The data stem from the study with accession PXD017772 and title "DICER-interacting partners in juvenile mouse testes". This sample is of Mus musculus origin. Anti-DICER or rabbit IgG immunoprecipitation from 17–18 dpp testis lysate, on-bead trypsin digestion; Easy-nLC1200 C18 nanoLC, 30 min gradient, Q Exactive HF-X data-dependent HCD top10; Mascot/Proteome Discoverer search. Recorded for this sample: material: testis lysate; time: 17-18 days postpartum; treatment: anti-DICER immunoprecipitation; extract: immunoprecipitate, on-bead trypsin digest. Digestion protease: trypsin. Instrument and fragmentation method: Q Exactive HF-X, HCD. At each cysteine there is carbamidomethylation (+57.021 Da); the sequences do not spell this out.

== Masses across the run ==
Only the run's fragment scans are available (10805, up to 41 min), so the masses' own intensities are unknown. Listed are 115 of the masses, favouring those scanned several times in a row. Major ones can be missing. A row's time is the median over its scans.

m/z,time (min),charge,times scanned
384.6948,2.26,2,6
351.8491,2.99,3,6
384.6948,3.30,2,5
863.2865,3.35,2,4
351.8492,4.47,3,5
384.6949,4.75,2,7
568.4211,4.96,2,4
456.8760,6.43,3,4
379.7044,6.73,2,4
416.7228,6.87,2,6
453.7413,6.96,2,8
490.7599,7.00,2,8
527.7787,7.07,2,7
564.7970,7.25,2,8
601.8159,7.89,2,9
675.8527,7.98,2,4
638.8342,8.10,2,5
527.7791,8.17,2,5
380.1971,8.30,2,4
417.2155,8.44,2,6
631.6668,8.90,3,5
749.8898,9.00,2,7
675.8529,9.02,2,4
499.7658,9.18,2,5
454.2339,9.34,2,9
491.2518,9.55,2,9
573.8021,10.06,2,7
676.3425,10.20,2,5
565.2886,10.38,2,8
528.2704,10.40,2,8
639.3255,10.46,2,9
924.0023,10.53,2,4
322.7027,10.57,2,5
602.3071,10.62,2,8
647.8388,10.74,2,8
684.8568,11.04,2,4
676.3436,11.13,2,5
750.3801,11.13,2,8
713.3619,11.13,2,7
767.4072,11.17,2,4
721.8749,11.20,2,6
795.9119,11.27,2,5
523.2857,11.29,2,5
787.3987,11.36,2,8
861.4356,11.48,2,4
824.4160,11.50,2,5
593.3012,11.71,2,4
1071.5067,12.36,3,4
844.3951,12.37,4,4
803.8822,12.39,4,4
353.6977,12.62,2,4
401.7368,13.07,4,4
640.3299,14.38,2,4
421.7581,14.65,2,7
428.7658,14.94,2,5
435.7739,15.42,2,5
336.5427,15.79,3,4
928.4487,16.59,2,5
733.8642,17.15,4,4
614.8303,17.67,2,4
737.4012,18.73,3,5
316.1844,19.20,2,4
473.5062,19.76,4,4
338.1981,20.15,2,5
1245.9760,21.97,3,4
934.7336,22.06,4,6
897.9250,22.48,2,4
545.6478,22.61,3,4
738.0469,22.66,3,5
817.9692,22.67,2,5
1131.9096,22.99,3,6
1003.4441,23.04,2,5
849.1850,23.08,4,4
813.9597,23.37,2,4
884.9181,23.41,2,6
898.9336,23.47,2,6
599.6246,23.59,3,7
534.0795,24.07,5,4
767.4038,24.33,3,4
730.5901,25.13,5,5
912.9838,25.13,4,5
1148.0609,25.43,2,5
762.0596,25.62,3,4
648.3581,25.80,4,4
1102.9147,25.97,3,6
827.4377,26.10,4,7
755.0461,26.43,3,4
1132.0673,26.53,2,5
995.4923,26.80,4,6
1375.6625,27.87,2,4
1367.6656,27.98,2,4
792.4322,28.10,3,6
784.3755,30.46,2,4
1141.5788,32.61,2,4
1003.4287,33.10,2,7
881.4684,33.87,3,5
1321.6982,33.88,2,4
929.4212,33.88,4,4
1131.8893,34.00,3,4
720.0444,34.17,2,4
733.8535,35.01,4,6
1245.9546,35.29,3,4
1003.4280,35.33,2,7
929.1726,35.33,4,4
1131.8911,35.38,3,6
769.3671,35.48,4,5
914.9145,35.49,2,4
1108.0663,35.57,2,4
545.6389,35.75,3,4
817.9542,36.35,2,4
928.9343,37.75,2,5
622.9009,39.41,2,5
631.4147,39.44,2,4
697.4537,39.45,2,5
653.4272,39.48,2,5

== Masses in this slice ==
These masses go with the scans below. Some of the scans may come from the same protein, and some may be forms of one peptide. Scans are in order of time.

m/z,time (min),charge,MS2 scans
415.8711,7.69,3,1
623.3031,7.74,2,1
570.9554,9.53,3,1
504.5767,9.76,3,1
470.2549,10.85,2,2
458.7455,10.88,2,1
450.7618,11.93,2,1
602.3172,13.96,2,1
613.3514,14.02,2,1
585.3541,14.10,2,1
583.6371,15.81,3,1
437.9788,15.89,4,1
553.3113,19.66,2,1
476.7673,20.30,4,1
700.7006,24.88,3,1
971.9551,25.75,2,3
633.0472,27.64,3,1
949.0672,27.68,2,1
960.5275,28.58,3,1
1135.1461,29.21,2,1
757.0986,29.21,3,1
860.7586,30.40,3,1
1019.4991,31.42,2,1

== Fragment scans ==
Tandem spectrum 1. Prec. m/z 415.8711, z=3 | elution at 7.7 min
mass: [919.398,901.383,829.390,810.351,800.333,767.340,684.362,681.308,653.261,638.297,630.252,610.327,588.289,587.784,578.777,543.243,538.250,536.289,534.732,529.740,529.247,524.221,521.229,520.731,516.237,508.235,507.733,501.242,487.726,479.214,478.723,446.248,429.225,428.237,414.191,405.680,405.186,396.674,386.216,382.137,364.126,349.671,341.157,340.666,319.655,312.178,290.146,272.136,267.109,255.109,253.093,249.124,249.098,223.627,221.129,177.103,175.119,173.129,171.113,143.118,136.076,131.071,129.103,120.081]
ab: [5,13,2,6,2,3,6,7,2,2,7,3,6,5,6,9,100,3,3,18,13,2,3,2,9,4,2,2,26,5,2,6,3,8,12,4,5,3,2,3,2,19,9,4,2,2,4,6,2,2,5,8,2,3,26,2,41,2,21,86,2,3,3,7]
Best match: AVTFEHDRDR
Match confidence: 99%
Other candidates: nothing close
Peaks accounted for:
m/z 175.119: y1
m/z 290.146: y2
m/z 446.248: y3
m/z 223.627: y3^2+
m/z 349.671: y5^2+
m/z 414.191: y6^2+
m/z 487.726: y7^2+
m/z 538.250: y8^2+
m/z 587.784: y9^2+
m/z 171.113: b2
m/z 272.136: y2-H2O
m/z 428.237: y3-H2O
m/z 429.225: y3-NH3
m/z 681.308: y5-NH3
m/z 340.666: y5-H2O^2+
m/z 341.157: y5-NH3^2+
m/z 810.351: y6-NH3
m/z 405.186: y6-H2O^2+
m/z 405.680: y6-NH3^2+
m/z 478.723: y7-H2O^2+
m/z 479.214: y7-NH3^2+
m/z 529.247: y8-H2O^2+
m/z 529.740: y8-NH3^2+
m/z 578.777: y9-H2O^2+
m/z 143.118: a2
m/z 221.129: TF-CO internal
m/z 249.098: EH-H2O internal
m/z 249.124: TF internal
m/z 253.093: HD internal
m/z 267.109: EH internal
m/z 364.126: EHD-H2O internal
m/z 382.137: EHD internal
m/z 524.221: HDRD internal
m/z 120.081: imm(F)
m/z 588.289: y9^2+ 13C

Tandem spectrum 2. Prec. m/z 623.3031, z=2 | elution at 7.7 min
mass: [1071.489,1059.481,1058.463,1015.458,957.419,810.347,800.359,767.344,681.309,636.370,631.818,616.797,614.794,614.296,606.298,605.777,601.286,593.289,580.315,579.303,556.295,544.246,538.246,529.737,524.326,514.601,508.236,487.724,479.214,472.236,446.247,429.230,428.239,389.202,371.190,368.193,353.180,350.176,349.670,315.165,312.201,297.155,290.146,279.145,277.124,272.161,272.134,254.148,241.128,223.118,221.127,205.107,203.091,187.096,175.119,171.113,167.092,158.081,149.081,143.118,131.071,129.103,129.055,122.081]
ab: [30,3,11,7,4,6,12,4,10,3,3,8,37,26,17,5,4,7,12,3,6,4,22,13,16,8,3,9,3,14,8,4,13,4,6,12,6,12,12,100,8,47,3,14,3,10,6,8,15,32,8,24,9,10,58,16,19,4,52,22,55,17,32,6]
Same neutral mass as scan 1, at another charge and at about the same time. Recurring here: scan 1's b2, y1, y2, y3, y5^2+, y7^2+ and y8^2+.
Best match: AVTFEHDRDR
Match confidence: 99%
Other candidates: nothing close
Peaks accounted for:
m/z 175.119: y1
m/z 290.146: y2
m/z 446.247: y3
m/z 349.670: y5^2+
m/z 487.724: y7^2+
m/z 538.246: y8^2+
m/z 171.113: b2
m/z 272.161: b3
m/z 800.359: b7
m/z 1071.489: b9
m/z 272.134: y2-H2O
m/z 428.239: y3-H2O
m/z 544.246: y4-NH3
m/z 681.309: y5-NH3
m/z 810.347: y6-NH3
m/z 957.419: y7-NH3
m/z 479.214: y7-NH3^2+
m/z 1058.463: y8-NH3
m/z 529.737: y8-NH3^2+
m/z 254.148: b3-H2O
m/z 143.118: a2
m/z 614.296: prec-H2O^2+
m/z 614.794: prec-NH3^2+

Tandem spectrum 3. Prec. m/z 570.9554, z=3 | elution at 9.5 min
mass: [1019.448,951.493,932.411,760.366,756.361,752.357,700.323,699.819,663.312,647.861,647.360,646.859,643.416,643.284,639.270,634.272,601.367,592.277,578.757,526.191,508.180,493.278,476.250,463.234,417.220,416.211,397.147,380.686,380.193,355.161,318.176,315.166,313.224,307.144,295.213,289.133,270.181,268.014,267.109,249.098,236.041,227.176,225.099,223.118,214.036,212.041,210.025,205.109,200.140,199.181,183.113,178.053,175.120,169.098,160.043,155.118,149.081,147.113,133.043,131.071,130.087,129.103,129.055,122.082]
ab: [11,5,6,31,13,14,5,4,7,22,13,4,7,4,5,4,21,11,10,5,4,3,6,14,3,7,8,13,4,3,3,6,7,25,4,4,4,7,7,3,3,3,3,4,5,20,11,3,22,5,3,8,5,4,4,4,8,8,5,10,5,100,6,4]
Best match: AKIIEHSGDPAEGVCK
Match confidence: 99%
Other candidates: nothing close
Peaks accounted for:
m/z 147.113: y1
m/z 307.144: y2
m/z 463.234: y4
m/z 592.277: y5
m/z 663.312: y6
m/z 760.366: y7
m/z 380.686: y7^2+
m/z 932.411: y9
m/z 1019.448: y10
m/z 578.757: y11^2+
m/z 643.284: y12^2+
m/z 699.819: y13^2+
m/z 756.361: y14^2+
m/z 200.140: b2
m/z 313.224: b3
m/z 951.493: b9
m/z 476.250: b9^2+
m/z 129.103: y1-H2O
m/z 130.087: y1-NH3
m/z 289.133: y2-H2O
m/z 634.272: y12-H2O^2+
m/z 183.113: b2-NH3
m/z 295.213: b3-H2O
m/z 355.161: PAEG internal
m/z 380.193: IEH internal
m/z 397.147: HSGD internal
m/z 493.278: IIEH internal
m/z 133.043: imm(C(cam))
m/z 700.323: y13^2+ 13C

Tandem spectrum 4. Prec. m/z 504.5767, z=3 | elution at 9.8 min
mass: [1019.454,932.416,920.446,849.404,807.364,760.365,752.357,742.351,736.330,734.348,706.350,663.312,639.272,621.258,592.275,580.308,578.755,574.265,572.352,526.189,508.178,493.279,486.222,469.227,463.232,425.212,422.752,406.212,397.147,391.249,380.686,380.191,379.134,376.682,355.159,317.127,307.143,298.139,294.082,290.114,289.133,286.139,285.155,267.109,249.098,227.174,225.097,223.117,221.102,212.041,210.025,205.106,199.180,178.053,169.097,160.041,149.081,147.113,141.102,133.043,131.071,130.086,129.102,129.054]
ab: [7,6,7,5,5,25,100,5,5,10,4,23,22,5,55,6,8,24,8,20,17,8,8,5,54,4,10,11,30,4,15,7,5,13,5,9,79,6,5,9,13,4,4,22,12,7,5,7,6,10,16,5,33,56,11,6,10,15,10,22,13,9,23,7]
Compared with scan 3, this peptide measures about 199.14 Da lighter. The peaks in common include that scan's y4, y5, y6, y7, y7^2+, y9, y10 and y11^2+. Shifted by that mass, divided by the ion's charge: scan 3's b9 to 752.357 (b7 here), b9^2+ to 376.682 (b7^2+ here).
Best match: IIEHSGDPAEGVCK
Match confidence: 99%
Other candidates: nothing close
Peaks accounted for:
m/z 147.113: y1
m/z 307.143: y2
m/z 406.212: y3
m/z 463.232: y4
m/z 592.275: y5
m/z 663.312: y6
m/z 760.365: y7
m/z 380.686: y7^2+
m/z 932.416: y9
m/z 1019.454: y10
m/z 578.755: y11^2+
m/z 227.174: b2
m/z 493.279: b4
m/z 580.308: b5
m/z 752.357: b7
m/z 376.682: b7^2+
m/z 849.404: b8
m/z 425.212: b8^2+
m/z 920.446: b9
m/z 129.102: y1-H2O
m/z 130.086: y1-NH3
m/z 289.133: y2-H2O
m/z 290.114: y2-NH3
m/z 574.265: y5-H2O
m/z 742.351: y7-H2O
m/z 734.348: b7-H2O
m/z 199.180: a2
m/z 141.102: PA-CO internal
m/z 169.097: PA internal
m/z 225.097: HS internal
m/z 249.098: EH-H2O internal
m/z 267.109: EH internal
m/z 286.139: EGV internal
m/z 298.139: PAE internal
m/z 317.127: GVC internal
m/z 355.159: PAEG internal
m/z 380.191: IEH internal
m/z 397.147: HSGD internal
m/z 133.043: imm(C(cam))

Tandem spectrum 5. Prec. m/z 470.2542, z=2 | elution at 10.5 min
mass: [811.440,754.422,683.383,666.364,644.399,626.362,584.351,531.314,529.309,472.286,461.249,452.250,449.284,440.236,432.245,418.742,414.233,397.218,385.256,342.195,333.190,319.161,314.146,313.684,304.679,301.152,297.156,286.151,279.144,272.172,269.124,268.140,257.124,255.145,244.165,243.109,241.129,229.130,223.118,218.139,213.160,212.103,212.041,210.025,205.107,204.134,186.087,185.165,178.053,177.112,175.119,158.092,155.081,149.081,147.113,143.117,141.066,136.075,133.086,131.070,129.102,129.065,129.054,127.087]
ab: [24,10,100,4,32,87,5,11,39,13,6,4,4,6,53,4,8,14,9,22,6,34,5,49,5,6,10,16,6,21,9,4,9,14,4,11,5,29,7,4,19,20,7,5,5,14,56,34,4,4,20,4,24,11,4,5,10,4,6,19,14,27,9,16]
Best match: GAGAGPGSLPR
Match confidence: 99%
Other candidates: nothing close
Peaks accounted for:
m/z 175.119: y1
m/z 272.172: y2
m/z 385.256: y3
m/z 472.286: y4
m/z 529.309: y5
m/z 626.362: y6
m/z 313.684: y6^2+
m/z 683.383: y7
m/z 342.195: y7^2+
m/z 754.422: y8
m/z 811.440: y9
m/z 129.065: b2
m/z 186.087: b3
m/z 257.124: b4
m/z 314.146: b5
m/z 255.145: y2-NH3
m/z 304.679: y6-H2O^2+
m/z 333.190: y7-H2O^2+
m/z 397.218: y9-H2O^2+
m/z 158.092: a3
m/z 229.130: a4
m/z 286.151: a5
m/z 461.249: prec-H2O^2+
m/z 127.087: GP-CO internal
m/z 155.081: GP internal
m/z 212.103: GPG internal
m/z 452.250: PGSLP internal

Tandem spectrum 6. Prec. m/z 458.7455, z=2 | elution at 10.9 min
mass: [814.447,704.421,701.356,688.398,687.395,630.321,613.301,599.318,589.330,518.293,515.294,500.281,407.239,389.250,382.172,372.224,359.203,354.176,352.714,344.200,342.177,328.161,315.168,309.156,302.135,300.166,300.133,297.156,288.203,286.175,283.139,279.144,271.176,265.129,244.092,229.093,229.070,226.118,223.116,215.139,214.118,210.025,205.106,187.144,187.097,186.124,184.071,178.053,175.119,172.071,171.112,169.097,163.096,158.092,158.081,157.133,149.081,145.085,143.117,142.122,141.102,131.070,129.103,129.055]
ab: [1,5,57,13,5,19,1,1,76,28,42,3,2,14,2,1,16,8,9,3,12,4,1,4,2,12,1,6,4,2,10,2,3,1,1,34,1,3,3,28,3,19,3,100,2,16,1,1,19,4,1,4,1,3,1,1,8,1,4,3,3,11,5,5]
Best match: GGNVAETLR
Match confidence: 99%
Other candidates: nothing close
Peaks accounted for:
m/z 175.119: y1
m/z 288.203: y2
m/z 389.250: y3
m/z 518.293: y4
m/z 589.330: y5
m/z 688.398: y6
m/z 229.093: b3
m/z 328.161: b4
m/z 158.092: y1-NH3
m/z 271.176: y2-NH3
m/z 372.224: y3-NH3
m/z 500.281: y4-H2O
m/z 382.172: b5-NH3
m/z 300.166: a4
m/z 302.135: AET internal
m/z 342.177: GNVA internal

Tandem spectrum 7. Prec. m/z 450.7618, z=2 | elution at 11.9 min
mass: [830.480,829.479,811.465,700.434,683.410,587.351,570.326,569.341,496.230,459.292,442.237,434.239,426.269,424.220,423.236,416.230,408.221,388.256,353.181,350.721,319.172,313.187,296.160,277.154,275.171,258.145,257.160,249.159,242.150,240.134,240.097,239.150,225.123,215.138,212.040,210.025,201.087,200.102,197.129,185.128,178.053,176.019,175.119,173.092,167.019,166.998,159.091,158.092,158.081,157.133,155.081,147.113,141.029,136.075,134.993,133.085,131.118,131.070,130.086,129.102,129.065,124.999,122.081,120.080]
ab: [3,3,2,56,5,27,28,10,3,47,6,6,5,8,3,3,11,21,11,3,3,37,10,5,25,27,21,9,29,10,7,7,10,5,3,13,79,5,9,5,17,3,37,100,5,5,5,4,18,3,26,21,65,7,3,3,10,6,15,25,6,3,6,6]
Best match: AELQALQK
Match confidence: 99%
Other candidates: nothing close
Peaks accounted for:
m/z 147.113: y1
m/z 275.171: y2
m/z 388.256: y3
m/z 459.292: y4
m/z 587.351: y5
m/z 700.434: y6
m/z 350.721: y6^2+
m/z 829.479: y7
m/z 201.087: b2
m/z 129.102: y1-H2O
m/z 130.086: y1-NH3
m/z 257.160: y2-H2O
m/z 258.145: y2-NH3
m/z 570.326: y5-NH3
m/z 683.410: y6-NH3
m/z 811.465: y7-H2O
m/z 296.160: b3-H2O
m/z 424.220: b4-H2O
m/z 173.092: a2
m/z 157.133: AL-CO internal
m/z 185.128: AL internal
m/z 200.102: QA internal
m/z 242.150: LQ internal
m/z 313.187: LQA internal
m/z 426.269: LQAL internal
m/z 830.480: y7 13C

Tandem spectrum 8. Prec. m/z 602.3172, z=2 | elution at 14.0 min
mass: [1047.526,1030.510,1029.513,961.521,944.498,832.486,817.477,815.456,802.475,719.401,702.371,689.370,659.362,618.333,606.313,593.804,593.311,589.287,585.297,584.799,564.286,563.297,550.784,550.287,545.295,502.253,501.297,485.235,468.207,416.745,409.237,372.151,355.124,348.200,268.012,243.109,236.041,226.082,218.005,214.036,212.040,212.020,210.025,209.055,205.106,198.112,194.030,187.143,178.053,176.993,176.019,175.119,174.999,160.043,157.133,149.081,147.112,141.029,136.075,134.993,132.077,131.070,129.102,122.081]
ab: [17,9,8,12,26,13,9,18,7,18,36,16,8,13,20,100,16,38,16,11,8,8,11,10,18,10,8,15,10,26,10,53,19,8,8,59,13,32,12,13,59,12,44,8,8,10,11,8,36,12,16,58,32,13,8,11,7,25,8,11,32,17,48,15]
Best match: NQELLSMGRR
Match confidence: 99%
Other candidates: nothing close
Peaks accounted for:
m/z 175.119: y1
m/z 606.313: y5
m/z 719.401: y6
m/z 832.486: y7
m/z 416.745: y7^2+
m/z 961.521: y8
m/z 545.295: y9^2+
m/z 243.109: b2
m/z 372.151: b3
m/z 485.235: b4
m/z 1029.513: b9
m/z 502.253: y4-NH3
m/z 589.287: y5-NH3
m/z 702.371: y6-NH3
m/z 815.456: y7-NH3
m/z 944.498: y8-NH3
m/z 226.082: b2-NH3
m/z 355.124: b3-NH3
m/z 468.207: b4-NH3
m/z 593.311: prec-H2O^2+
m/z 593.804: prec-NH3^2+
m/z 1030.510: b9 13C

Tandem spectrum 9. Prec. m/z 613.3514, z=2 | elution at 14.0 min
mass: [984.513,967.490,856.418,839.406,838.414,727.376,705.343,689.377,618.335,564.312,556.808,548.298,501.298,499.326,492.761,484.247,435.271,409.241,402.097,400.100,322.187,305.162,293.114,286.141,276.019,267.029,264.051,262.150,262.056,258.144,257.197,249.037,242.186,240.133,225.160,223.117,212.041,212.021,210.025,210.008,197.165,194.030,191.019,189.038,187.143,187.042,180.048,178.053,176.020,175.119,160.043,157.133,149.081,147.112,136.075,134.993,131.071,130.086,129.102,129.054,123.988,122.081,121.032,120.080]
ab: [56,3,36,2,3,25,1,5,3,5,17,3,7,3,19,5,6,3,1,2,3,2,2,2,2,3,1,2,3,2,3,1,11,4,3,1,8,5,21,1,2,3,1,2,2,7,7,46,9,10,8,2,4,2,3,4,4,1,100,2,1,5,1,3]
Best match: LKKEYEIFR
Match confidence: 99%
Other candidates: nothing close
Peaks accounted for:
m/z 175.119: y1
m/z 322.187: y2
m/z 435.271: y3
m/z 564.312: y4
m/z 727.376: y5
m/z 856.418: y6
m/z 984.513: y7
m/z 492.761: y7^2+
m/z 556.808: y8^2+
m/z 242.186: b2
m/z 499.326: b4
m/z 305.162: y2-NH3
m/z 838.414: y6-H2O
m/z 967.490: y7-NH3
m/z 484.247: y7-NH3^2+
m/z 548.298: y8-NH3^2+
m/z 225.160: b2-NH3
m/z 240.133: KE-H2O internal
m/z 257.197: KK internal
m/z 258.144: KE internal
m/z 293.114: EY internal
m/z 120.080: imm(F)
m/z 136.075: imm(Y)

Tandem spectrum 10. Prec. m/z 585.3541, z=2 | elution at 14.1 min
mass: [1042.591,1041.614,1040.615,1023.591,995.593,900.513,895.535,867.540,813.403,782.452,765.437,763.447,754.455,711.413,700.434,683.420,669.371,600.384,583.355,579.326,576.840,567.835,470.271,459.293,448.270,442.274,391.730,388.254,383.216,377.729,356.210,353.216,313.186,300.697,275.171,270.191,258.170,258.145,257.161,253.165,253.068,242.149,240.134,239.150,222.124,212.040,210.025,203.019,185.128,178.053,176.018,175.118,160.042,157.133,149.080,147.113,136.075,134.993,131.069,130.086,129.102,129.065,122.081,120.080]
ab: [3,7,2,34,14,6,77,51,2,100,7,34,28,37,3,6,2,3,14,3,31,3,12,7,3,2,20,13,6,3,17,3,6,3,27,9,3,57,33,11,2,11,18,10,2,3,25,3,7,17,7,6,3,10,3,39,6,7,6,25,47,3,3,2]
Against scan 7, this peptide measures about 269.18 Da heavier. Recurring here: scan 7's y1, y2, y3, y4 and y6. Shifted by that mass: scan 7's b2 to 470.271 (b4 here).
Best match: LRAELQALQK
Match confidence: 99%
Other candidates: nothing close
Peaks accounted for:
m/z 147.113: y1
m/z 275.171: y2
m/z 388.254: y3
m/z 459.293: y4
m/z 700.434: y6
m/z 900.513: y8
m/z 270.191: b2
m/z 470.271: b4
m/z 583.355: b5
m/z 711.413: b6
m/z 356.210: b6^2+
m/z 782.452: b7
m/z 391.730: b7^2+
m/z 895.535: b8
m/z 448.270: b8^2+
m/z 1023.591: b9
m/z 129.102: y1-H2O
m/z 130.086: y1-NH3
m/z 257.161: y2-H2O
m/z 258.145: y2-NH3
m/z 253.165: b2-NH3
m/z 383.216: b7-NH3^2+
m/z 442.274: a4
m/z 683.420: a6
m/z 754.455: a7
m/z 867.540: a8
m/z 995.593: a9
m/z 576.840: prec-NH3^2+
m/z 157.133: AL-CO internal
m/z 185.128: AL internal
m/z 242.149: LQ internal
m/z 313.186: LQA internal

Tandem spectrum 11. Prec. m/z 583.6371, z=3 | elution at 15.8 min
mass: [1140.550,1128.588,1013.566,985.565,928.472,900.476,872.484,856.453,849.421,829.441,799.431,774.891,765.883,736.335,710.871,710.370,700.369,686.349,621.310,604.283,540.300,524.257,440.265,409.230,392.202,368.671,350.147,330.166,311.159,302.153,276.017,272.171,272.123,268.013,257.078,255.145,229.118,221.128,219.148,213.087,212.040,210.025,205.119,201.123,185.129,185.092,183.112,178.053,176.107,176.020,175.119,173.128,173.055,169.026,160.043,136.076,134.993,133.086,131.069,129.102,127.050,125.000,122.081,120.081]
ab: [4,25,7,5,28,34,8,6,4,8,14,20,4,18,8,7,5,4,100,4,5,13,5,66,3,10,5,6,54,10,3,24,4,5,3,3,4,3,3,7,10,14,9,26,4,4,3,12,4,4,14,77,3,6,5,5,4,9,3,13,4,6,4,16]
Best match: SLEIRETALDPDHPR
Match confidence: 99%
Other candidates: nothing close
Peaks accounted for:
m/z 175.119: y1
m/z 272.171: y2
m/z 409.230: y3
m/z 205.119: y3^2+
m/z 524.257: y4
m/z 621.310: y5
m/z 311.159: y5^2+
m/z 736.335: y6
m/z 368.671: y6^2+
m/z 849.421: y7
m/z 710.370: y12^2+
m/z 774.891: y13^2+
m/z 201.123: b2
m/z 330.166: b3
m/z 829.441: b7
m/z 900.476: b8
m/z 1013.566: b9
m/z 1128.588: b10
m/z 255.145: y2-NH3
m/z 392.202: y3-NH3
m/z 604.283: y5-NH3
m/z 302.153: y5-H2O^2+
m/z 765.883: y13-H2O^2+
m/z 183.112: b2-H2O
m/z 173.128: a2
m/z 872.484: a8
m/z 985.565: a9
m/z 185.092: DP-CO internal
m/z 185.129: AL internal
m/z 213.087: DP internal
m/z 229.118: LD internal
m/z 350.147: PDH internal
m/z 710.871: y12^2+ 13C

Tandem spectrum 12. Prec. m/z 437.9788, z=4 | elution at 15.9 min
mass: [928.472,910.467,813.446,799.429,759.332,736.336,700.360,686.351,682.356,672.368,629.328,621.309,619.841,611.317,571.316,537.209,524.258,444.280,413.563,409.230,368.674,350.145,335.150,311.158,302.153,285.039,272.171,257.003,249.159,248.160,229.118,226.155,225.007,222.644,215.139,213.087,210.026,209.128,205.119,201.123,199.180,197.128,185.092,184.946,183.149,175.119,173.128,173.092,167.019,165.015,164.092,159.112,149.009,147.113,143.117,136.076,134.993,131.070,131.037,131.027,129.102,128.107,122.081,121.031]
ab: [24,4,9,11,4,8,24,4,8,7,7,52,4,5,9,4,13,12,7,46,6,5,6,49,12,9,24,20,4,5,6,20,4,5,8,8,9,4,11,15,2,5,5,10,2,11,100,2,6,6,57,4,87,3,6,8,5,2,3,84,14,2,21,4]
Same neutral mass as scan 11, at another charge and at about the same time. Shared peaks include that scan's y2, y3, y3^2+, y4, y5, y5^2+, y6 and y6^2+.
Best match: SLEIRETALDPDHPR
Match confidence: 99%
Other candidates: nothing close
Peaks accounted for:
m/z 175.119: y1
m/z 272.171: y2
m/z 409.230: y3
m/z 205.119: y3^2+
m/z 524.258: y4
m/z 621.309: y5
m/z 311.158: y5^2+
m/z 736.336: y6
m/z 368.674: y6^2+
m/z 201.123: b2
m/z 302.153: y5-H2O^2+
m/z 173.128: a2
m/z 350.145: PDH internal

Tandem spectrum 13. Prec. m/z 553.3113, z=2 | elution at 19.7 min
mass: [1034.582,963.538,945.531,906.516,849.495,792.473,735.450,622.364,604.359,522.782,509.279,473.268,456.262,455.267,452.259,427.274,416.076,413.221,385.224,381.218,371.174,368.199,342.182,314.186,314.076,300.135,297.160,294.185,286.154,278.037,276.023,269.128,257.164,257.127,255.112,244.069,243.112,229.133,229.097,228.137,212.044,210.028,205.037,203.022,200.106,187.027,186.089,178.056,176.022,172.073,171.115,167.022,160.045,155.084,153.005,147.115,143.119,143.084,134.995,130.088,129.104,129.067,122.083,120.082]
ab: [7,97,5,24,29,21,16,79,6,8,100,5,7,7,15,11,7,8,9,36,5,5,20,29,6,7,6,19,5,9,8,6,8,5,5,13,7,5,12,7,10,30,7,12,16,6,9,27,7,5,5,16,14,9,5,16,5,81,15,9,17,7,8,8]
Best match: AAGGGGLLGASFK
Match confidence: 90%
Other candidates: nothing close
Peaks accounted for:
m/z 147.115: y1
m/z 294.185: y2
m/z 381.218: y3
m/z 452.259: y4
m/z 509.279: y5
m/z 622.364: y6
m/z 735.450: y7
m/z 792.473: y8
m/z 849.495: y9
m/z 906.516: y10
m/z 963.538: y11
m/z 1034.582: y12
m/z 143.084: b2
m/z 200.106: b3
m/z 257.127: b4
m/z 371.174: b6
m/z 129.104: y1-H2O
m/z 130.088: y1-NH3
m/z 604.359: y6-H2O
m/z 945.531: y11-H2O
m/z 473.268: y11-H2O^2+
m/z 229.133: a4
m/z 129.067: AG internal
m/z 143.119: GL-CO internal
m/z 171.115: GL internal
m/z 172.073: GGG internal
m/z 186.089: AGG internal
m/z 228.137: GGL internal
m/z 229.097: GGGG internal
m/z 243.112: AGGG internal
m/z 120.082: imm(F)

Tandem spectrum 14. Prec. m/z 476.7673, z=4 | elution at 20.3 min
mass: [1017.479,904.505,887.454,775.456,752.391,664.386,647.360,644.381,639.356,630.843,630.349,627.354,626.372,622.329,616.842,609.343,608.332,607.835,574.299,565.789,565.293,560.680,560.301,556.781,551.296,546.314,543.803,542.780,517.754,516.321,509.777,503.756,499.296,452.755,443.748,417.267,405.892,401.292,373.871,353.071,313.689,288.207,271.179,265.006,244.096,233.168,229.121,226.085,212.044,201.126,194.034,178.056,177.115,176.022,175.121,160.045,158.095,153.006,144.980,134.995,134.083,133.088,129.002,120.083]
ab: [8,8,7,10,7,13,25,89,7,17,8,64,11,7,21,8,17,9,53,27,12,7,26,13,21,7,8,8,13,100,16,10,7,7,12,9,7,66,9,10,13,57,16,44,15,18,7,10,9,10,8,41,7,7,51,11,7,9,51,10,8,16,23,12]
Best match: IFRETKENEIQDLLR
Match confidence: 90%
Other candidates: nothing close
Peaks accounted for:
m/z 175.121: y1
m/z 288.207: y2
m/z 401.292: y3
m/z 516.321: y4
m/z 644.381: y5
m/z 417.267: b3
m/z 546.314: b4
m/z 647.360: b5
m/z 775.456: b6
m/z 904.505: b7
m/z 452.755: b7^2+
m/z 509.777: b8^2+
m/z 574.299: b9^2+
m/z 630.843: b10^2+
m/z 752.391: b12^2+
m/z 158.095: y1-NH3
m/z 271.179: y2-NH3
m/z 499.296: y4-NH3
m/z 626.372: y5-H2O
m/z 627.354: y5-NH3
m/z 313.689: y5-H2O^2+
m/z 443.748: b7-H2O^2+
m/z 565.789: b9-NH3^2+
m/z 622.329: b10-NH3^2+
m/z 233.168: a2
m/z 201.126: DL-CO internal
m/z 226.085: EN-H2O internal
m/z 229.121: DL internal
m/z 244.096: EN internal
m/z 120.083: imm(F)

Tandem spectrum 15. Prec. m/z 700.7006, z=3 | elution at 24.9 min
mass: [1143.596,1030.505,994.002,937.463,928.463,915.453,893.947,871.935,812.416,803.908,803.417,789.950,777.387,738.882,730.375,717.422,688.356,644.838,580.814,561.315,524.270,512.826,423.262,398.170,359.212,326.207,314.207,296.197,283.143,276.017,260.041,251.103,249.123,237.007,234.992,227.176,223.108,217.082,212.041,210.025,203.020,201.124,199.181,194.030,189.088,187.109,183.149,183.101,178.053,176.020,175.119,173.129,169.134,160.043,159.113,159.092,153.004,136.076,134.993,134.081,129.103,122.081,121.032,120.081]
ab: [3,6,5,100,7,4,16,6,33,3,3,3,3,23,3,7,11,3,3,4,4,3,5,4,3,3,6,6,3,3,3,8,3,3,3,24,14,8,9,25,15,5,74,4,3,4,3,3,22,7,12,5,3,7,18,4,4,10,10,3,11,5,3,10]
Best match: LISYFTSQLSQDRVTWR
Match confidence: 99%
Other candidates: nothing close
Peaks accounted for:
m/z 175.119: y1
m/z 561.315: y4
m/z 717.422: y5
m/z 359.212: y5^2+
m/z 524.270: y8^2+
m/z 580.814: y9^2+
m/z 644.838: y10^2+
m/z 688.356: y11^2+
m/z 738.882: y12^2+
m/z 893.947: y14^2+
m/z 937.463: y15^2+
m/z 994.002: y16^2+
m/z 227.176: b2
m/z 314.207: b3
m/z 812.416: b7
m/z 1030.505: y8-NH3
m/z 1143.596: y9-NH3
m/z 730.375: y12-NH3^2+
m/z 803.417: y13-H2O^2+
m/z 803.908: y13-NH3^2+
m/z 928.463: y15-H2O^2+
m/z 296.197: b3-H2O
m/z 199.181: a2
m/z 173.129: IS-CO internal
m/z 189.088: TS internal
m/z 201.124: IS internal
m/z 223.108: SY-CO internal
m/z 249.123: FT internal
m/z 251.103: SY internal
m/z 398.170: SYF internal
m/z 120.081: imm(F)
m/z 136.076: imm(Y)
m/z 159.092: imm(W)

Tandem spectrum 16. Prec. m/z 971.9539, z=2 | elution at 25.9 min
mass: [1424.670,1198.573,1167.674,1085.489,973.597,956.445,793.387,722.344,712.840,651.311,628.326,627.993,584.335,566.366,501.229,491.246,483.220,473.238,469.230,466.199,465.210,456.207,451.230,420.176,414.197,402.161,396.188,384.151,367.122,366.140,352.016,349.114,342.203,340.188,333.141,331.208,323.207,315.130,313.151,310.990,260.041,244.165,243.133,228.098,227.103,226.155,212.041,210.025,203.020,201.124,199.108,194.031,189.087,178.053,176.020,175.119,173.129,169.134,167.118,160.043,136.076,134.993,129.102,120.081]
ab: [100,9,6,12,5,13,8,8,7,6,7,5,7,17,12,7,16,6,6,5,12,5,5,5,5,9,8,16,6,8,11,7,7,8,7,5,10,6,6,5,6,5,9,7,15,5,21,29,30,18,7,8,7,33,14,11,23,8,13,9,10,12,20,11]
Best match: STGSSVPELEYAAAEFER
Match confidence: 99%
Other candidates: nothing close
Peaks accounted for:
m/z 175.119: y1
m/z 451.230: y3
m/z 651.311: y5
m/z 722.344: y6
m/z 793.387: y7
m/z 956.445: y8
m/z 1085.489: y9
m/z 1198.573: y10
m/z 1424.670: y12
m/z 712.840: y12^2+
m/z 189.087: b2
m/z 333.141: b4
m/z 420.176: b5
m/z 228.098: b3-H2O
m/z 315.130: b4-H2O
m/z 402.161: b5-H2O
m/z 501.229: b6-H2O
m/z 340.188: PEL internal
m/z 469.230: PELE internal
m/z 120.081: imm(F)
m/z 136.076: imm(Y)

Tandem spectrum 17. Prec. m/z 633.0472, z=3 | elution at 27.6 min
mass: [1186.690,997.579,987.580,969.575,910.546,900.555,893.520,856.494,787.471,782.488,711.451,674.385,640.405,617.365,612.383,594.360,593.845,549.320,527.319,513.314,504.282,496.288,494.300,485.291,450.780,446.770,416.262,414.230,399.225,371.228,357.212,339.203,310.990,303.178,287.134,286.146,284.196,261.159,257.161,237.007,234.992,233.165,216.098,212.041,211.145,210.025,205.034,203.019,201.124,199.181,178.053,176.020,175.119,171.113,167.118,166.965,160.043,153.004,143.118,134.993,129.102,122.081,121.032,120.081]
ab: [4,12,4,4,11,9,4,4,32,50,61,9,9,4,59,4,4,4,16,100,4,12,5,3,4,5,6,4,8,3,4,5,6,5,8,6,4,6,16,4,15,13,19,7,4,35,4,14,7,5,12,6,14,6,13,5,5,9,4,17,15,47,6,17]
Best match: FLKDLGLLSQAVVPLQR
Match confidence: 99%
Other candidates: nothing close
Peaks accounted for:
m/z 175.119: y1
m/z 303.178: y2
m/z 416.262: y3
m/z 513.314: y4
m/z 257.161: y4^2+
m/z 612.383: y5
m/z 711.451: y6
m/z 782.488: y7
m/z 910.546: y8
m/z 997.579: y9
m/z 261.159: b2
m/z 504.282: b4
m/z 617.365: b5
m/z 674.385: b6
m/z 787.471: b7
m/z 900.555: b8
m/z 450.780: b8^2+
m/z 987.580: b9
m/z 494.300: b9^2+
m/z 1186.690: b11
m/z 593.845: b11^2+
m/z 496.288: y4-NH3
m/z 893.520: y8-NH3
m/z 969.575: b9-H2O
m/z 485.291: b9-H2O^2+
m/z 549.320: b10-H2O^2+
m/z 233.165: a2
m/z 143.118: LG-CO internal
m/z 171.113: LG internal
m/z 201.124: LS internal
m/z 211.145: PL internal
m/z 216.098: SQ internal
m/z 284.196: LGL internal
m/z 287.134: SQA internal
m/z 339.203: PLQ internal
m/z 357.212: LKD internal
m/z 371.228: GLLS internal
m/z 399.225: DLGL internal
m/z 120.081: imm(F)

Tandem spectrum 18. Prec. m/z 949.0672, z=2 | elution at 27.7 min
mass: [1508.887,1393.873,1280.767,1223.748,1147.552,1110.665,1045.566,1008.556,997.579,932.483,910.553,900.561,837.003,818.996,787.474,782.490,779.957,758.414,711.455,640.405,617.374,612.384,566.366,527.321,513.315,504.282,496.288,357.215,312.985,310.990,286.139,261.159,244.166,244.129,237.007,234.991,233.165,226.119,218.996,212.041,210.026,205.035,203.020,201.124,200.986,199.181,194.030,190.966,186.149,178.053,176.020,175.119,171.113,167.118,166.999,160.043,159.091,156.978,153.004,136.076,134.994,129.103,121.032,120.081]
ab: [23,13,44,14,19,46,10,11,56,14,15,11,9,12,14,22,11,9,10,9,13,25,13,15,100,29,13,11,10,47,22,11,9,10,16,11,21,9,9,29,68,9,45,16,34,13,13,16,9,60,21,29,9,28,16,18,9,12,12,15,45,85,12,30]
The same neutral mass as scan 17, at another charge and at about the same time. The peaks in common include that scan's b8, y1, y4, y5, y6, y7, y8 and y9.
Best match: FLKDLGLLSQAVVPLQR
Match confidence: 99%
Other candidates: nothing close
Peaks accounted for:
m/z 175.119: y1
m/z 513.315: y4
m/z 612.384: y5
m/z 711.455: y6
m/z 782.490: y7
m/z 910.553: y8
m/z 997.579: y9
m/z 1110.665: y10
m/z 1223.748: y11
m/z 1280.767: y12
m/z 1393.873: y13
m/z 1508.887: y14
m/z 818.996: y15^2+
m/z 261.159: b2
m/z 504.282: b4
m/z 617.374: b5
m/z 787.474: b7
m/z 900.561: b8
m/z 496.288: y4-NH3
m/z 233.165: a2
m/z 286.139: DLG internal
m/z 357.215: LKD internal
m/z 120.081: imm(F)

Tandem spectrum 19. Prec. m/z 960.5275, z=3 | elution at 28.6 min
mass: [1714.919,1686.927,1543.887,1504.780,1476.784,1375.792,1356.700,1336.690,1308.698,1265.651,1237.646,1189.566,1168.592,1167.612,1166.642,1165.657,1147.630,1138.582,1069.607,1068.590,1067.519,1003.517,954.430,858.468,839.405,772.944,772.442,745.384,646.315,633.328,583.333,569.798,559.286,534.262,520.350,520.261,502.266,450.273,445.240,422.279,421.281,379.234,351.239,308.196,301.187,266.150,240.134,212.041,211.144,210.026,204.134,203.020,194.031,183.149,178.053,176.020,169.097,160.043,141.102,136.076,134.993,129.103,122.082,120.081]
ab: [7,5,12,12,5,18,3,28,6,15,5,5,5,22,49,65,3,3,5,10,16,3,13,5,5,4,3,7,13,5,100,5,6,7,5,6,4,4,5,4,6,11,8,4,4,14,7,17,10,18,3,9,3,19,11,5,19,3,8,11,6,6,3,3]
Best match: YYQRLDDLVVAPAPIPPLLVSGGPGSGK
Match confidence: 99%
Other candidates: nothing close
Peaks accounted for:
m/z 204.134: y2
m/z 445.240: y5
m/z 502.266: y6
m/z 559.286: y7
m/z 646.315: y8
m/z 745.384: y9
m/z 858.468: y10
m/z 1165.657: y13
m/z 583.333: y13^2+
m/z 1375.792: y15
m/z 1543.887: y17
m/z 772.442: y17^2+
m/z 839.405: b6
m/z 954.430: b7
m/z 1067.519: b8
m/z 534.262: b8^2+
m/z 1265.651: b10
m/z 633.328: b10^2+
m/z 1336.690: b11
m/z 1504.780: b13
m/z 1714.919: b15
m/z 129.103: y1-H2O
m/z 1308.698: a11
m/z 1476.784: a13
m/z 1686.927: a15
m/z 141.102: AP-CO internal
m/z 169.097: AP internal
m/z 183.149: PI-CO internal
m/z 211.144: PI internal
m/z 240.134: APA internal
m/z 266.150: PAP internal
m/z 308.196: PIP internal
m/z 379.234: PAPI internal
m/z 421.281: IPPL internal
m/z 520.350: PPLLV internal
m/z 136.076: imm(Y)
m/z 772.944: y17^2+ 13C

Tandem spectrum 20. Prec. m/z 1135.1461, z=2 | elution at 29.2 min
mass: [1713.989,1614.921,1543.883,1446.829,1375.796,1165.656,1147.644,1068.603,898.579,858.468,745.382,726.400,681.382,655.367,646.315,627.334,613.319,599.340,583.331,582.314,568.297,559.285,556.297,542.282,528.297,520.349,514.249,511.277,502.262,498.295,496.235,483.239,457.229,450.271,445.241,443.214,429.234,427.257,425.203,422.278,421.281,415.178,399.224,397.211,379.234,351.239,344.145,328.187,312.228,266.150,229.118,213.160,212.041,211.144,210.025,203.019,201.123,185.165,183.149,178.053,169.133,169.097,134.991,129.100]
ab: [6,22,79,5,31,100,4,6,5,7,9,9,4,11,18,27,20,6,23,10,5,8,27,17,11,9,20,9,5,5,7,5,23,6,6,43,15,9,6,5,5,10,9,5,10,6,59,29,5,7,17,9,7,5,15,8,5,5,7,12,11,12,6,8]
Relative to scan 19, this peptide measures about 610.28 Da lighter. The peaks in common include that scan's y7, y8, y9, y10, y13, y13^2+, y15 and y17. Shifted by that mass: scan 19's b6 to 229.118 (b2 here), b7 to 344.145 (b3 here), b8 to 457.229 (b4 here), b10 to 655.367 (b6 here), b11 to 726.400 (b7 here).
Best match: LDDLVVAPAPIPPLLVSGGPGSGK
Match confidence: 99%
Other candidates: nothing close
Peaks accounted for:
m/z 445.241: y5
m/z 502.262: y6
m/z 559.285: y7
m/z 646.315: y8
m/z 745.382: y9
m/z 858.468: y10
m/z 1068.603: y12
m/z 1165.656: y13
m/z 583.331: y13^2+
m/z 1375.796: y15
m/z 1446.829: y16
m/z 1543.883: y17
m/z 1614.921: y18
m/z 1713.989: y19
m/z 229.118: b2
m/z 344.145: b3
m/z 457.229: b4
m/z 556.297: b5
m/z 655.367: b6
m/z 726.400: b7
m/z 1147.644: y13-H2O
m/z 201.123: a2
m/z 429.234: a4
m/z 169.097: AP internal
m/z 183.149: PI-CO internal
m/z 185.165: LV-CO internal
m/z 211.144: PI internal
m/z 213.160: LV internal
m/z 266.150: PAP internal
m/z 312.228: LVV internal
m/z 328.187: DLV internal
m/z 379.234: PAPI internal
m/z 421.281: IPPL internal
m/z 427.257: DLVV internal
m/z 443.214: DDLV internal
m/z 520.349: PPLLV internal

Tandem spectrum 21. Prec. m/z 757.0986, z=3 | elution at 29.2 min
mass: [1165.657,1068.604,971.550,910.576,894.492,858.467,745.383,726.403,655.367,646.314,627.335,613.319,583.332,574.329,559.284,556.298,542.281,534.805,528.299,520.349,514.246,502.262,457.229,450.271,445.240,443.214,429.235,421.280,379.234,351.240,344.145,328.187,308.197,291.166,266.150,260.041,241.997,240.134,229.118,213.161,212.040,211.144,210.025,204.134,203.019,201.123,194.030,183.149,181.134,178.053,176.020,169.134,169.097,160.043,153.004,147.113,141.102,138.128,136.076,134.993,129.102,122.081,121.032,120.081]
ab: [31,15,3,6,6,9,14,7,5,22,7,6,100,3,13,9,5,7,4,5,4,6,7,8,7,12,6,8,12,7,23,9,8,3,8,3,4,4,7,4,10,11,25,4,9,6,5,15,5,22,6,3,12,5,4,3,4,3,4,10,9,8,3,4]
The same neutral mass as scan 20, at another charge and at about the same time. Recurring here: that scan's y6, y7, y8, y9, y10, y12, y13 and y13^2+.
Best match: LDDLVVAPAPIPPLLVSGGPGSGK
Match confidence: 99%
Other candidates: nothing close
Peaks accounted for:
m/z 147.113: y1
m/z 204.134: y2
m/z 291.166: y3
m/z 445.240: y5
m/z 502.262: y6
m/z 559.284: y7
m/z 646.314: y8
m/z 745.383: y9
m/z 858.467: y10
m/z 971.550: y11
m/z 1068.604: y12
m/z 534.805: y12^2+
m/z 1165.657: y13
m/z 583.332: y13^2+
m/z 229.118: b2
m/z 344.145: b3
m/z 457.229: b4
m/z 556.298: b5
m/z 655.367: b6
m/z 726.403: b7
m/z 894.492: b9
m/z 129.102: y1-H2O
m/z 574.329: y13-H2O^2+
m/z 201.123: a2
m/z 429.235: a4
m/z 528.299: a5
m/z 141.102: AP-CO internal
m/z 169.097: AP internal
m/z 183.149: PI-CO internal
m/z 211.144: PI internal
m/z 213.161: LV internal
m/z 240.134: APA internal
m/z 266.150: PAP internal
m/z 308.197: PIP internal
m/z 328.187: DLV internal
m/z 379.234: PAPI internal
m/z 421.280: IPPL internal
m/z 443.214: DDLV internal
m/z 520.349: PPLLV internal

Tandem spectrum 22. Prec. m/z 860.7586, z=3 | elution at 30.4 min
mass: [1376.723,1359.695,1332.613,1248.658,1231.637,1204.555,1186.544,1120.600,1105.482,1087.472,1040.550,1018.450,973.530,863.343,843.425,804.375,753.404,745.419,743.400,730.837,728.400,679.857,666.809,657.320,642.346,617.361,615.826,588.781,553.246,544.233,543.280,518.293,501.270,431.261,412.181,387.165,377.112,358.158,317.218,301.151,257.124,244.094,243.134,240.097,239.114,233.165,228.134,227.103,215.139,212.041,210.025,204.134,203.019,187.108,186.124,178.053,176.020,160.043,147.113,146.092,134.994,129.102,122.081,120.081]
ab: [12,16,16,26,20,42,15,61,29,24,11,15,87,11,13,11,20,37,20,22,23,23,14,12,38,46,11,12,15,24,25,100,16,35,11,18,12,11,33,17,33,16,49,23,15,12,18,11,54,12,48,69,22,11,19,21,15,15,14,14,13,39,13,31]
Best match: LEDGKVTCDSVQQFLDQVSNLGK
Match confidence: 99%
Other candidates: nothing close
Peaks accounted for:
m/z 147.113: y1
m/z 204.134: y2
m/z 317.218: y3
m/z 431.261: y4
m/z 518.293: y5
m/z 617.361: y6
m/z 745.419: y7
m/z 973.530: y9
m/z 1120.600: y10
m/z 1248.658: y11
m/z 1376.723: y12
m/z 243.134: b2
m/z 358.158: b3
m/z 543.280: b5
m/z 642.346: b6
m/z 743.400: b7
m/z 1018.450: b9
m/z 1105.482: b10
m/z 553.246: b10^2+
m/z 1204.555: b11
m/z 1332.613: b12
m/z 666.809: b12^2+
m/z 730.837: b13^2+
m/z 804.375: b14^2+
m/z 129.102: y1-H2O
m/z 186.124: y2-H2O
m/z 187.108: y2-NH3
m/z 501.270: y5-NH3
m/z 728.400: y7-NH3
m/z 843.425: y8-NH3
m/z 1231.637: y11-NH3
m/z 615.826: y11-H2O^2+
m/z 1359.695: y12-NH3
m/z 679.857: y12-H2O^2+
m/z 1087.472: b10-H2O
m/z 1186.544: b11-H2O
m/z 215.139: a2
m/z 228.134: VQ internal
m/z 244.094: DQ internal
m/z 257.124: QQ internal
m/z 301.151: DGK internal
m/z 377.112: TCD internal
m/z 120.081: imm(F)

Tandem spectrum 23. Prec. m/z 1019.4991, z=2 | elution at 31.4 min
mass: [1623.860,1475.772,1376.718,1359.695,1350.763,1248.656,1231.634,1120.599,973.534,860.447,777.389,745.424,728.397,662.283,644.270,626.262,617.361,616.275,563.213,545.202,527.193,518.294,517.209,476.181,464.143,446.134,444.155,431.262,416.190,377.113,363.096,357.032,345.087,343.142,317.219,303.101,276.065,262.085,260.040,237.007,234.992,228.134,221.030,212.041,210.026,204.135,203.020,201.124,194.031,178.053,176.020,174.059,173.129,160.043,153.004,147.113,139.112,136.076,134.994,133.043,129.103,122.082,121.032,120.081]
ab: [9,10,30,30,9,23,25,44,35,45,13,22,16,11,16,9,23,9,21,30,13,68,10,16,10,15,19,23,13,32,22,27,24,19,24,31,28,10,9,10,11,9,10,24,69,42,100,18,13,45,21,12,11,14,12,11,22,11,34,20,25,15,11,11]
Against scan 22, this peptide measures about 542.27 Da lighter. The peaks in common include that scan's y4, y5, y6, y7, y9, y10, y11 and y12. Shifted by that mass: that scan's b7 to 201.124 (b2 here), b9 to 476.181 (b4 here), b10 to 563.213 (b5 here), b11 to 662.283 (b6 here).
Best match: VTCDSVQQFLDQVSNLGK
Match confidence: 99%
Other candidates: nothing close
Peaks accounted for:
m/z 147.113: y1
m/z 204.135: y2
m/z 317.219: y3
m/z 431.262: y4
m/z 518.294: y5
m/z 617.361: y6
m/z 745.424: y7
m/z 860.447: y8
m/z 973.534: y9
m/z 1120.599: y10
m/z 1248.656: y11
m/z 1376.718: y12
m/z 201.124: b2
m/z 476.181: b4
m/z 563.213: b5
m/z 662.283: b6
m/z 129.103: y1-H2O
m/z 728.397: y7-NH3
m/z 1231.634: y11-NH3
m/z 1359.695: y12-NH3
m/z 343.142: b3-H2O
m/z 545.202: b5-H2O
m/z 644.270: b6-H2O
m/z 173.129: a2
m/z 228.134: VQ internal
m/z 262.085: TC internal
m/z 276.065: CD internal
m/z 345.087: CDS-H2O internal
m/z 363.096: CDS internal
m/z 377.113: TCD internal
m/z 464.143: TCDS internal
m/z 120.081: imm(F)
m/z 133.043: imm(C(cam))

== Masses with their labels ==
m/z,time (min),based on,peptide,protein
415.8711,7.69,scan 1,AVTFEHDRDR,Nphp3
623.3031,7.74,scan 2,AVTFEHDRDR,Nphp3
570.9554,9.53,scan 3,AKIIEHSGDPAEGVCK,Nphp3
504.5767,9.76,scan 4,IIEHSGDPAEGVCK,Nphp3
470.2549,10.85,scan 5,GAGAGPGSLPR,Nphp3
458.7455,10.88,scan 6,GGNVAETLR,a variant or close relative of Nphp3
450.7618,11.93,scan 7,AELQALQK,Nphp3
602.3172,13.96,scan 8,NQELLSMGRR,Nphp3
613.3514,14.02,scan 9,LKKEYEIFR,Nphp3
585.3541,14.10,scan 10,LRAELQALQK,Nphp3
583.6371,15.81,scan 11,SLEIRETALDPDHPR,Nphp3
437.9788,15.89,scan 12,SLEIRETALDPDHPR,Nphp3
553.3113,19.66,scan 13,AAGGGGLLGASFK,Nphp3
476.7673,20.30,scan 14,IFRETKENEIQDLLR,Nphp3
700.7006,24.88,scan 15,LISYFTSQLSQDRVTWR,a variant or close relative of Nphp3
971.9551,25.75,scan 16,STGSSVPELEYAAAEFER,Nphp3
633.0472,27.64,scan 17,FLKDLGLLSQAVVPLQR,Nphp3
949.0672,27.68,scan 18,FLKDLGLLSQAVVPLQR,Nphp3
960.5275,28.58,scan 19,YYQRLDDLVVAPAPIPPLLVSGGPGSGK,Nphp3
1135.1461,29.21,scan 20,LDDLVVAPAPIPPLLVSGGPGSGK,Nphp3
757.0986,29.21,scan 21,LDDLVVAPAPIPPLLVSGGPGSGK,Nphp3
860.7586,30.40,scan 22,LEDGKVTCDSVQQFLDQVSNLGK,Nphp3
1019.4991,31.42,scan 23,VTCDSVQQFLDQVSNLGK,Nphp3

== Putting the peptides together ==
- Scans 1, 2, 3, 4, 5, 6, 7, 8, 9, 10, 11, 12, 13, 14, 15, 16, 17, 18, 19, 20, 21, 22 and 23: 19 peptides of Nephrocystin-3 (Nphp3, Q7TNH6) or of its close relatives.